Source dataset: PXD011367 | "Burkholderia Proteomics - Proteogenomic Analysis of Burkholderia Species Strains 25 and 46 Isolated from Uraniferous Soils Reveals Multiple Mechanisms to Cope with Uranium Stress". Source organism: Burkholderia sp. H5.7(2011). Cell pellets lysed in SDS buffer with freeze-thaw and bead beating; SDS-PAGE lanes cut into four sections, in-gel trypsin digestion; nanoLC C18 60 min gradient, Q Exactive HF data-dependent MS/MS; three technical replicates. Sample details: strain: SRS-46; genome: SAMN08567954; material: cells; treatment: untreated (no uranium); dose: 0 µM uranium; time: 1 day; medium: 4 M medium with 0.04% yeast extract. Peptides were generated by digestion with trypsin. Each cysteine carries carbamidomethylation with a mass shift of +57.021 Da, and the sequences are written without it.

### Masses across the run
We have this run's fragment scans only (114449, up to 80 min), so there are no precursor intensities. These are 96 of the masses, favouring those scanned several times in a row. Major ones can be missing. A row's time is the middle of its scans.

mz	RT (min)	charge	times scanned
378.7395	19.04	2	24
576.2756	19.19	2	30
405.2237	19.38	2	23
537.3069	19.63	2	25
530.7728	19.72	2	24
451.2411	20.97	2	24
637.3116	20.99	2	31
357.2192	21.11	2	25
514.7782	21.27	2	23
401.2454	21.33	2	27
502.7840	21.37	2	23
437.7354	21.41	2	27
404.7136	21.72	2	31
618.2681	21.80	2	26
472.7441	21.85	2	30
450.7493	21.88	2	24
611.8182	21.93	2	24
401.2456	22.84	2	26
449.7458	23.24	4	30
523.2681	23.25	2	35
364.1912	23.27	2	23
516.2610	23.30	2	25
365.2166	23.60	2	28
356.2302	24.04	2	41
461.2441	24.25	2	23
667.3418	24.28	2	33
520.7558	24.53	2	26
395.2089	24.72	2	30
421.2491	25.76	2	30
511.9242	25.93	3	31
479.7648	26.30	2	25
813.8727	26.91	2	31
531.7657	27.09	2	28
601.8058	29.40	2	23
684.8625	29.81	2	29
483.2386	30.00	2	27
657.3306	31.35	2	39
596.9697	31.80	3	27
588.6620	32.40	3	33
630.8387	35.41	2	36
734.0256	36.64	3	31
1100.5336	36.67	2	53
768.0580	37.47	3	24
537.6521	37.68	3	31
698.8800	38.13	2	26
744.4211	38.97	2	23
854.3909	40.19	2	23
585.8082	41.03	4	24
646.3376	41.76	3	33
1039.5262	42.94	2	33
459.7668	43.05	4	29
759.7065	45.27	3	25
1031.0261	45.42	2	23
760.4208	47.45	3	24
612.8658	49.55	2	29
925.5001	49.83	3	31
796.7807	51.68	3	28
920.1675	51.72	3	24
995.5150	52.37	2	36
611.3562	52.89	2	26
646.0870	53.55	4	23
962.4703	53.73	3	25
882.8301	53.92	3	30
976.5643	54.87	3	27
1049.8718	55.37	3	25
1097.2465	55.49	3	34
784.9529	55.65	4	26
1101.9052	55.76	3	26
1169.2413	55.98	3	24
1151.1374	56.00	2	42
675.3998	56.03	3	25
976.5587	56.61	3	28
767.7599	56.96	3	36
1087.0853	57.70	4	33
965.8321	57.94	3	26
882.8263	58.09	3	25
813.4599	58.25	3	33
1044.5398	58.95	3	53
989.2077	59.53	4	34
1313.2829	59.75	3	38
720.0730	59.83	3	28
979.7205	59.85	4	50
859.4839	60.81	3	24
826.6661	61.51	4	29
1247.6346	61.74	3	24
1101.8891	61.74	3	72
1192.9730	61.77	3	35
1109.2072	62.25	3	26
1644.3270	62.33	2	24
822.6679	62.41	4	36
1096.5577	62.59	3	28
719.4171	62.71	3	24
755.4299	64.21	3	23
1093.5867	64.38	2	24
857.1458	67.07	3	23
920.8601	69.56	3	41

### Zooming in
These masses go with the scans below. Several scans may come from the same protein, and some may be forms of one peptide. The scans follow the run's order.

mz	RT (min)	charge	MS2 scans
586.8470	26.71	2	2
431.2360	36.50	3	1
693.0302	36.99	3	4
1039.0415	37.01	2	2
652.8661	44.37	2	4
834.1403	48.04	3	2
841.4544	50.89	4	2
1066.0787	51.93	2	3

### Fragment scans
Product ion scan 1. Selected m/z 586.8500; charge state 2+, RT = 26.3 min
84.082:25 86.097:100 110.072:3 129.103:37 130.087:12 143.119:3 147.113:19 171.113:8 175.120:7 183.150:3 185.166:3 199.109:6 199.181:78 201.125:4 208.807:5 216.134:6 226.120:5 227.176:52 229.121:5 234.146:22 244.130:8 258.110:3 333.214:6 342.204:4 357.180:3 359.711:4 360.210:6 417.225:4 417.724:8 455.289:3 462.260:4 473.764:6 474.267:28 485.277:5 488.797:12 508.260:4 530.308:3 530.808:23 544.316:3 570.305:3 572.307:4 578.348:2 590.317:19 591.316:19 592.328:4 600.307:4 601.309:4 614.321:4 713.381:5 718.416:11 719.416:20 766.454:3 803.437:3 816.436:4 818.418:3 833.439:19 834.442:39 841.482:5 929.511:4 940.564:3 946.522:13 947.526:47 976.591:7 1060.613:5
Proposed sequence: LLIDKGAEVSK (0.99)
Protein: Ankyrin repeat domain-containing protein (WK57_09365, A0AA40RCJ0, Burkholderia ubonensis)
Peaks accounted for:
84.082,imm K-NH3
86.097,imm L/I
129.103,y1-H2O
130.087,y1-NH3
147.113,y1
199.181,a2
201.125,internal-ID-CO
216.134,y2-H2O
227.176,b2
229.121,internal-ID
234.146,y2
244.130,internal-DK
258.110,internal-GAE
333.214,y3
342.204,internal-LID
357.180,internal-GAEV
359.711,y7 2+
417.225,y8 2+
455.289,b4
462.260,y4
473.764,y9 2+
530.308,y10 2+
572.307,y6-H2O
590.317,y6
718.416,y7
833.439,y8
946.522,y9

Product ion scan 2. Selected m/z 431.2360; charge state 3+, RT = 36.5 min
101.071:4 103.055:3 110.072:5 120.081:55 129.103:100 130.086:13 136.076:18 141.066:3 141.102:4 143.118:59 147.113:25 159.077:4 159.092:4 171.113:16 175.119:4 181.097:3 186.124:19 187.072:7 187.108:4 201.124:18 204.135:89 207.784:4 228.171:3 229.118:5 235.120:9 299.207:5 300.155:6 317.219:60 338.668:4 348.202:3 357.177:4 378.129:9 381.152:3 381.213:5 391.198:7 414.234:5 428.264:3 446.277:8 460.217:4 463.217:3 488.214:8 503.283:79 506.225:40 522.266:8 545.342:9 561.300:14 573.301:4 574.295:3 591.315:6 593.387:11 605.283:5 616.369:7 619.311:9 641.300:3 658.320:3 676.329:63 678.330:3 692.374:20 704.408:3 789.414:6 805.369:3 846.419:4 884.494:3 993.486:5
Proposed sequence: AVKFDDIADIGK (0.99)
Protein: Ankyrin repeat domain-containing protein (WK57_09365, A0AA40RCJ0, Burkholderia ubonensis)
Peaks accounted for:
120.081,imm F
129.103,y1-H2O
130.086,y1-NH3
141.102,b3-H2O 2+
143.118,a2
147.113,y1
159.077,internal-AD-CO
171.113,b2
186.124,y2-H2O
187.072,internal-AD
187.108,y2-NH3
201.124,internal-DI-CO
204.135,y2
228.171,internal-VK
229.118,internal-DI
299.207,b3
300.155,internal-DIA
317.219,y3
338.668,b6 2+
357.177,internal-ADIG
378.129,internal-FDD
391.198,internal-KFD
414.234,y4-H2O
428.264,b4-H2O
446.277,b4
503.283,y5
506.225,internal-KFDD
561.300,b5
573.301,b11 2+
616.369,y6
658.320,b6-H2O
676.329,b6
789.414,b7
846.419,y8
993.486,y9

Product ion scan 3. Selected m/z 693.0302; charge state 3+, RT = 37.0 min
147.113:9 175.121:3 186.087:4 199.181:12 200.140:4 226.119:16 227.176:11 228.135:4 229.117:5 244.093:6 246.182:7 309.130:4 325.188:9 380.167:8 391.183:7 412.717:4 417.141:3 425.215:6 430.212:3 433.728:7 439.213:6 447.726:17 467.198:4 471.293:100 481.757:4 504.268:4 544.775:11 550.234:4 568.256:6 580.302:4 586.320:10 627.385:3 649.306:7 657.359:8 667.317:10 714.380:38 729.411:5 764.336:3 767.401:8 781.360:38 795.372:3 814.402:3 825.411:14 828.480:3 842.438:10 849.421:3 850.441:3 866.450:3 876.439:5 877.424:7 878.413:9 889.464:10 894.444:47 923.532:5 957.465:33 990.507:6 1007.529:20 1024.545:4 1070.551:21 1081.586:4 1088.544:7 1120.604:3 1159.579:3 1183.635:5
Proposed sequence: GNHASTVNLLLDQGADPQVK (0.99)
Protein: Ankyrin repeat domain-containing protein (WK57_09365, A0AA40RCJ0, Burkholderia ubonensis)
Peaks accounted for:
147.113,y1
186.087,internal-QG
199.181,internal-LL-CO
200.140,internal-NL-CO
226.119,internal-PQ
227.176,internal-LL
228.135,internal-NL
229.117,internal-LD
244.093,internal-DQ
246.182,y2
309.130,b3
325.188,internal-PQV
380.167,b4
391.183,b8 2+
412.717,y8-H2O 2+
439.213,b9-NH3 2+
447.726,b9 2+
467.198,b5
471.293,y4
504.268,b10 2+
550.234,b6-H2O
586.320,y5
649.306,b7-H2O
657.359,y6
667.317,b7
714.380,y7
764.336,b8-NH3
781.360,b8
825.411,y8-NH3
842.438,y8
866.450,a9
876.439,b9-H2O
877.424,b9-NH3
894.444,b9
957.465,y9
990.507,b10-NH3
1007.529,b10
1070.551,y10
1120.604,b11
1183.635,y11

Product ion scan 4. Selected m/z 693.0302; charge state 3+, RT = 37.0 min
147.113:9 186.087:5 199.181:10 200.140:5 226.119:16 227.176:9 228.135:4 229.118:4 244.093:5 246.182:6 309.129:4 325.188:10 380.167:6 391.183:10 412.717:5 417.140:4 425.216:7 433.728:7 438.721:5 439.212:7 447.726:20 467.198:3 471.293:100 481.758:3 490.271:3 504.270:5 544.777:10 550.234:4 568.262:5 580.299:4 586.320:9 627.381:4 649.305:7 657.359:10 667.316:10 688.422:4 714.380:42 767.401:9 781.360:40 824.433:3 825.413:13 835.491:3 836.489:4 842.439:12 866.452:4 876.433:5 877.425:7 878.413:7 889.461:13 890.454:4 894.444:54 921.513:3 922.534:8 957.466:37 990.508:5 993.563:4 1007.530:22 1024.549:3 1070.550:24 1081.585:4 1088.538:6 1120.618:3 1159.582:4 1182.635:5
Same precursor as scan 3 and at about the same time. Recurring here: that scan's y2, y4, y5, y6, y7, y8, y9 and y10.
Proposed sequence: GNHASTVNLLLDQGADPQVK (0.99)
Protein: Ankyrin repeat domain-containing protein (WK57_09365, A0AA40RCJ0, Burkholderia ubonensis)
Peaks accounted for:
147.113,y1
186.087,internal-QG
199.181,internal-LL-CO
200.140,internal-NL-CO
226.119,internal-PQ
227.176,internal-LL
228.135,internal-NL
229.118,internal-LD
244.093,internal-DQ
246.182,y2
309.129,b3
325.188,internal-PQV
380.167,b4
391.183,b8 2+
412.717,y8-H2O 2+
438.721,b9-H2O 2+
439.212,b9-NH3 2+
447.726,b9 2+
467.198,b5
471.293,y4
504.270,b10 2+
550.234,b6-H2O
586.320,y5
649.305,b7-H2O
657.359,y6
667.316,b7
714.380,y7
781.360,b8
824.433,y8-H2O
825.413,y8-NH3
842.439,y8
866.452,a9
876.433,b9-H2O
877.425,b9-NH3
894.444,b9
957.466,y9
990.508,b10-NH3
1007.530,b10
1070.550,y10
1120.618,b11

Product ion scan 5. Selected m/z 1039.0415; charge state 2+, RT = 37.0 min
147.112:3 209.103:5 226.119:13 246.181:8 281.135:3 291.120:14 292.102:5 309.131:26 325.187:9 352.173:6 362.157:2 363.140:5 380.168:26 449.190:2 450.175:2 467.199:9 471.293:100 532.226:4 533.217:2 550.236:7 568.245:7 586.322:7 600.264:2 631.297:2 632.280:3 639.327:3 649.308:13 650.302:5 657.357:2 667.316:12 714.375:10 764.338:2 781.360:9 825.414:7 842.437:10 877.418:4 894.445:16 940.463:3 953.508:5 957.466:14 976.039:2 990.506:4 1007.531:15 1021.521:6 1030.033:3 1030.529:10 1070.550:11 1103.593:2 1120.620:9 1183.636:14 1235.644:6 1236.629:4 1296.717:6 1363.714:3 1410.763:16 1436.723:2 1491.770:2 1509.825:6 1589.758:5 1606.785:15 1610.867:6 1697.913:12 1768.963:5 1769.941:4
The same neutral mass as scan 3, at another charge and at about the same time. The peaks in common include that scan's y4, y5, y6, y7, y8, y9, y10 and y11.
Proposed sequence: GNHASTVNLLLDQGADPQVK (0.99)
Protein: Ankyrin repeat domain-containing protein (WK57_09365, A0AA40RCJ0, Burkholderia ubonensis)
Peaks accounted for:
147.112,y1
209.103,internal-HA
226.119,internal-PQ
246.181,y2
281.135,a3
291.120,b3-H2O
292.102,b3-NH3
309.131,b3
325.187,internal-PQV
352.173,a4
362.157,b4-H2O
363.140,b4-NH3
380.168,b4
449.190,b5-H2O
450.175,b5-NH3
467.199,b5
471.293,y4
550.236,b6-H2O
568.245,b6
586.322,y5
639.327,a7
649.308,b7-H2O
657.357,y6
667.316,b7
714.375,y7
764.338,b8-NH3
781.360,b8
825.414,y8-NH3
842.437,y8
877.418,b9-NH3
894.445,b9
953.508,y18 2+
957.466,y9
990.506,b10-NH3
1007.531,b10
1030.033,parent-H2O 2+
1030.529,parent-NH3 2+
1070.550,y10
1103.593,b11-NH3
1120.620,b11
1183.636,y11
1235.644,b12
1296.717,y12
1363.714,b13
1410.763,y13
1491.770,b15
1509.825,y14
1589.758,b16-NH3
1606.785,b16
1610.867,y15
1697.913,y16
1768.963,y17

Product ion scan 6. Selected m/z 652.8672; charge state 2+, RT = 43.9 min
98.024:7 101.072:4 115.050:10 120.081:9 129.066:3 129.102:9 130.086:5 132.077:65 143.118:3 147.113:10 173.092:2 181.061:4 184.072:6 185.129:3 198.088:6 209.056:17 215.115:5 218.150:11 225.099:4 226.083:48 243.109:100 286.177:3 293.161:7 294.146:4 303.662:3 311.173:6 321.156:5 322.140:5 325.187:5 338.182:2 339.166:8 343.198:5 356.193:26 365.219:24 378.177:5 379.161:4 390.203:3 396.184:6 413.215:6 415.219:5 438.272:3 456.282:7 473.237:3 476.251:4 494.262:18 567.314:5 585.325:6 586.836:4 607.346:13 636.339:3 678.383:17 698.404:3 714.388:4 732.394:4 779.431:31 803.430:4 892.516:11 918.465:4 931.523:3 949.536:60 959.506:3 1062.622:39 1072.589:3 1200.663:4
Proposed sequence: NQLGITALEFAK (0.99)
Protein: Ankyrin repeat domain-containing protein (WK57_09365, A0AA40RCJ0, Burkholderia ubonensis)
Peaks accounted for:
101.072,imm Q
120.081,imm F
129.102,y1-H2O
130.086,y1-NH3
147.113,y1
173.092,internal-TA
185.129,internal-AL
215.115,a2
218.150,y2
225.099,b2-H2O
226.083,b2-NH3
243.109,b2
286.177,internal-ITA
338.182,b3-H2O
339.166,b3-NH3
343.198,internal-GITA
356.193,b3
365.219,y3
390.203,internal-LEF
396.184,b4-NH3
413.215,b4
415.219,internal-TALE
476.251,y4-H2O
494.262,y4
586.836,y11-H2O 2+
607.346,y5
678.383,y6
779.431,y7
892.516,y8
931.523,y9-H2O
949.536,y9
1062.622,y10

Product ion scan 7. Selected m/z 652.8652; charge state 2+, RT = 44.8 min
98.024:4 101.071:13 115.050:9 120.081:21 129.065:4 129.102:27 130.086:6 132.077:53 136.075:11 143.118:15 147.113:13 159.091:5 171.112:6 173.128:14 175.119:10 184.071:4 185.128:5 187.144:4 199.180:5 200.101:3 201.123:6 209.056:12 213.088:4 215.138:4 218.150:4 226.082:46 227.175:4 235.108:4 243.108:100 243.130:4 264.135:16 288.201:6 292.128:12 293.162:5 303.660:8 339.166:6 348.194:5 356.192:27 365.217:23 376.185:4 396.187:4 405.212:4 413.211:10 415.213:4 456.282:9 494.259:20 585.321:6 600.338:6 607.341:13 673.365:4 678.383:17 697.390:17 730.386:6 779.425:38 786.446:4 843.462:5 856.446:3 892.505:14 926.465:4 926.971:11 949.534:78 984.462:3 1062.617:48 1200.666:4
The same precursor as scan 6. Recurring here: that scan's y3, y4, y5, y6, y7, y8, y9 and y10.
Proposed sequence: NQLGITALEFAK (0.99)
Protein: Ankyrin repeat domain-containing protein (WK57_09365, A0AA40RCJ0, Burkholderia ubonensis)
Peaks accounted for:
101.071,imm Q
120.081,imm F
129.102,y1-H2O
130.086,y1-NH3
143.118,internal-LG-CO
147.113,y1
171.112,internal-LG
185.128,internal-AL
187.144,internal-IT-CO
201.123,y2-NH3
215.138,internal-IT
218.150,y2
226.082,b2-NH3
243.108,b2
339.166,b3-NH3
348.194,y3-NH3
356.192,b3
365.217,y3
396.187,b4-NH3
413.211,b4
494.259,y4
607.341,y5
678.383,y6
779.425,y7
892.505,y8
949.534,y9
1062.617,y10

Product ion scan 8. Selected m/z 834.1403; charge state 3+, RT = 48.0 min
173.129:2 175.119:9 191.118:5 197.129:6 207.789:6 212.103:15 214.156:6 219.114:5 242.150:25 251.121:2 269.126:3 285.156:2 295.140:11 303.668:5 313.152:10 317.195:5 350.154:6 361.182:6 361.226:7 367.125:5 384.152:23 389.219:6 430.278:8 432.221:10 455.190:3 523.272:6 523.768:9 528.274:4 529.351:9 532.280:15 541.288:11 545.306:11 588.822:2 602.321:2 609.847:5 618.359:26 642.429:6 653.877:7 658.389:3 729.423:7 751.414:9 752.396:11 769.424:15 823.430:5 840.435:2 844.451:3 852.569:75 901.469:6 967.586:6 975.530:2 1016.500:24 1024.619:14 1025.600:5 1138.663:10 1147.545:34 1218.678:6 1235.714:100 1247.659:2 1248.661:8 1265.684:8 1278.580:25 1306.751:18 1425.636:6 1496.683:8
Proposed sequence: QLKNGLDPNTLAPNGDPLIVIAAR (0.70) or QLKNGLDPNTLAPNGDPLLVIAAR (0.30)
Protein: Ankyrin repeat domain-containing protein (WK57_09365, A0AA40RCJ0, Burkholderia ubonensis)
Peaks accounted for, assuming the first:
175.119,y1
212.103,internal-PN
214.156,a2
242.150,b2
269.126,internal-PNG
285.156,internal-NGL
295.140,internal-PNT-H2O
313.152,internal-PNT
317.195,y3
384.152,internal-PNGD
430.278,y4
529.351,y5
532.280,b10-H2O 2+
541.288,b10 2+
588.822,b11-H2O 2+
609.847,y12-NH3 2+
618.359,y12 2+
642.429,y6
653.877,y13 2+
751.414,b7-H2O
752.396,b7-NH3
769.424,b7
852.569,y8
967.586,y9
1024.619,y10
1138.663,y11
1218.678,y12-NH3
1235.714,y12
1248.661,b12-NH3
1265.684,b12
1306.751,y13

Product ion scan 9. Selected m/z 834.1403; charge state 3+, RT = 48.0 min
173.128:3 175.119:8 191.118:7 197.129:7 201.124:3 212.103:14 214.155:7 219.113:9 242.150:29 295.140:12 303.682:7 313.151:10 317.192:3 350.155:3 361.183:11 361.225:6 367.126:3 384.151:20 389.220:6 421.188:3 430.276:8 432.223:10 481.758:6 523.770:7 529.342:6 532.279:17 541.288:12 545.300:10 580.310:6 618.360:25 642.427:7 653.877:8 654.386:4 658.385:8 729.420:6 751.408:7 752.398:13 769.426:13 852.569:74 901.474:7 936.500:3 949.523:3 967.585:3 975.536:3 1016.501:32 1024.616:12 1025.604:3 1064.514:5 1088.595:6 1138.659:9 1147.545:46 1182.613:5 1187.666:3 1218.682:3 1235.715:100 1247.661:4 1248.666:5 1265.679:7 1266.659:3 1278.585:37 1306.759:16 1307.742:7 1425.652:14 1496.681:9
Proposed sequence: QLKNGLDPNTLAPNGDPLIVIAAR (0.70) or QLKNGLDPNTLAPNGDPLLVIAAR (0.30)
Protein: Ankyrin repeat domain-containing protein (WK57_09365, A0AA40RCJ0, Burkholderia ubonensis)
Peaks accounted for, assuming the first:
175.119,y1
212.103,internal-PN
214.155,a2
242.150,b2
295.140,internal-PNT-H2O
313.151,internal-PNT
317.192,y3
384.151,internal-PNGD
430.276,y4
481.758,b9-H2O 2+
529.342,y5
532.279,b10-H2O 2+
541.288,b10 2+
618.360,y12 2+
642.427,y6
653.877,y13 2+
654.386,b6
751.408,b7-H2O
752.398,b7-NH3
769.426,b7
852.569,y8
967.585,y9
1024.616,y10
1138.659,y11
1218.682,y12-NH3
1235.715,y12
1247.661,b12-H2O
1248.666,b12-NH3
1265.679,b12
1306.759,y13

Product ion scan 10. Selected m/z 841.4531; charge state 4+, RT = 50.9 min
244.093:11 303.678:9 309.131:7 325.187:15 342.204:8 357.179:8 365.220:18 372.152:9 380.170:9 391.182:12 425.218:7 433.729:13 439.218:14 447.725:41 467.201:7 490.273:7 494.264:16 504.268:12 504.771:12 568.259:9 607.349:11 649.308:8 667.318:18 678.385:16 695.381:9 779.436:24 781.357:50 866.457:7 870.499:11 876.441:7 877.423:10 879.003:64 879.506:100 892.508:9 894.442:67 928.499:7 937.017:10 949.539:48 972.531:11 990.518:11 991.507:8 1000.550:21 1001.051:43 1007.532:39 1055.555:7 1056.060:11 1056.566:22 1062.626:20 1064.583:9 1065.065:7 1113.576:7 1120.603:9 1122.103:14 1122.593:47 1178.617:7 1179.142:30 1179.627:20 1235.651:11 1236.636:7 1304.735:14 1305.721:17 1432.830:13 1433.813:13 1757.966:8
Compared with scan 3, this peptide measures about 1285.71 Da heavier. Recurring here: that scan's b7, b8, b8 2+, b9, b9 2+, b10, b10 2+ and b11. Moved by the same mass: scan 3's y1 to 1432.830 (y13 here).
Proposed sequence: GNHASTVNLLLDQGADPQVKNQLGITALEFAK (0.99)
Protein: Ankyrin repeat domain-containing protein (WK57_09365, A0AA40RCJ0, Burkholderia ubonensis)
Peaks accounted for:
244.093,internal-DQ
309.131,b3
325.187,internal-PQV
342.204,internal-LLD
357.179,internal-LDQ
365.220,y3
372.152,internal-DQGA
380.170,b4
391.182,b8 2+
439.218,b9-NH3 2+
447.725,b9 2+
467.201,b5
494.264,y4
504.268,b10 2+
504.771,b10 2+ iso1
607.349,y5
649.308,b7-H2O
667.318,b7
678.385,y6
695.381,internal-PQVKNQ
779.436,y7
781.357,b8
866.457,a9
870.499,y16-NH3 2+
876.441,b9-H2O
877.423,b9-NH3
879.003,y16 2+
879.506,y16 2+ iso1
892.508,y8
894.442,b9
949.539,y9
990.518,b10-NH3
1000.550,y19 2+
1001.051,y19 2+ iso1
1007.532,b10
1055.555,y20-H2O 2+
1056.060,y20-NH3 2+
1056.566,y20-NH3 2+ iso1
1062.626,y10
1064.583,y20 2+
1113.576,y21-NH3 2+
1120.603,b11
1122.103,y21 2+
1178.617,y22 2+
1235.651,b12
1304.735,y12
1432.830,y13

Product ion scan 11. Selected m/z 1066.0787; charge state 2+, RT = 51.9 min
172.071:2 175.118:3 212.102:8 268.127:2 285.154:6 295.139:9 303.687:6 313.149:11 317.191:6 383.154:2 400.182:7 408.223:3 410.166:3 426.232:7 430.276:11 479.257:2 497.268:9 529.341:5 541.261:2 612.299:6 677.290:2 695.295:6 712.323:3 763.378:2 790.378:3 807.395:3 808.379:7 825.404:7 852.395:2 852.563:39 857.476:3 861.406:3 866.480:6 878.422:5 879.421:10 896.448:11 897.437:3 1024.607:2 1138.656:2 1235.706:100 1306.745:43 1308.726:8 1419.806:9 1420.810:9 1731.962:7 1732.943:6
Proposed sequence: NGLDPNTLAPNGDPLIVIAAR (0.70) or NGLDPNTLAPNGDPLLVIAAR (0.30)
Protein: Ankyrin repeat domain-containing protein (WK57_09365, A0AA40RCJ0, Burkholderia ubonensis)
Peaks accounted for, assuming the first:
172.071,b2
175.118,y1
212.102,internal-PN
268.127,b3-NH3
285.154,b3
295.139,internal-PNT-H2O
313.149,internal-PNT
317.191,y3
383.154,b4-NH3
400.182,b4
426.232,internal-PNTL
430.276,y4
497.268,internal-PNTLA
529.341,y5
695.295,b7-NH3
712.323,b7
807.395,b8-H2O
808.379,b8-NH3
825.404,b8
852.563,y8
857.476,y17-H2O 2+
866.480,y17 2+
878.422,b9-H2O
879.421,b9-NH3
896.448,b9
1024.607,y10
1138.656,y11
1235.706,y12
1306.745,y13
1419.806,y14
1420.810,y14 iso1
1731.962,y17

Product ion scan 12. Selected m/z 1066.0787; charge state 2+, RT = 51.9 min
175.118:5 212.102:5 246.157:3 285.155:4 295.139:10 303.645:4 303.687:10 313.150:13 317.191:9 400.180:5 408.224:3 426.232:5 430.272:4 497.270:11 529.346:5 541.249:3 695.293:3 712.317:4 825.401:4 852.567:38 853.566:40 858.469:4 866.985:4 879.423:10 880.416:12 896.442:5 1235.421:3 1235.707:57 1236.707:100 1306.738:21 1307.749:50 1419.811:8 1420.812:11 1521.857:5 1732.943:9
Proposed sequence: NGLDPNTLAPNGDPLIVIAAR (0.70) or NGLDPNTLAPNGDPLLVIAAR (0.30)
Protein: Ankyrin repeat domain-containing protein (WK57_09365, A0AA40RCJ0, Burkholderia ubonensis)
Peaks accounted for, assuming the first:
175.118,y1
246.157,y2
285.155,b3
295.139,internal-PNT-H2O
313.150,internal-PNT
317.191,y3
400.180,b4
426.232,internal-PNTL
430.272,y4
497.270,internal-PNTLA
529.346,y5
695.293,b7-NH3
712.317,b7
825.401,b8
852.567,y8
853.566,y8 iso1
879.423,b9-NH3
896.442,b9
1235.707,y12
1306.738,y13
1419.811,y14
1420.812,y14 iso1

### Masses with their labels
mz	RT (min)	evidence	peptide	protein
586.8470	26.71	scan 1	LLIDKGAEVSK	Ankyrin repeat domain-containing protein (A0AA40RCJ0)
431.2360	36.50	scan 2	AVKFDDIADIGK	Ankyrin repeat domain-containing protein (A0AA40RCJ0)
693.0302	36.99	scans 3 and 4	GNHASTVNLLLDQGADPQVK	Ankyrin repeat domain-containing protein (A0AA40RCJ0)
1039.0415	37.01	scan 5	GNHASTVNLLLDQGADPQVK	Ankyrin repeat domain-containing protein (A0AA40RCJ0)
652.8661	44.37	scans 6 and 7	NQLGITALEFAK	Ankyrin repeat domain-containing protein (A0AA40RCJ0)
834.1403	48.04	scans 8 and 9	QLKNGLDPNTLAPNGDPLIVIAAR (I or L uncertain)	Ankyrin repeat domain-containing protein (A0AA40RCJ0)
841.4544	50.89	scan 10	GNHASTVNLLLDQGADPQVKNQLGITALEFAK	Ankyrin repeat domain-containing protein (A0AA40RCJ0)
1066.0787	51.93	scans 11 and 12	NGLDPNTLAPNGDPLIVIAAR (I or L uncertain)	Ankyrin repeat domain-containing protein (A0AA40RCJ0)

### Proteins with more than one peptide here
- Scans 1, 2, 3, 4, 5, 6, 7, 8, 9, 10, 11 and 12: 7 peptides of Ankyrin repeat domain-containing protein (WK57_09365, A0AA40RCJ0, Burkholderia ubonensis). These scans cover residues 39-74, 117-127 and 172-203 of its 234 residues.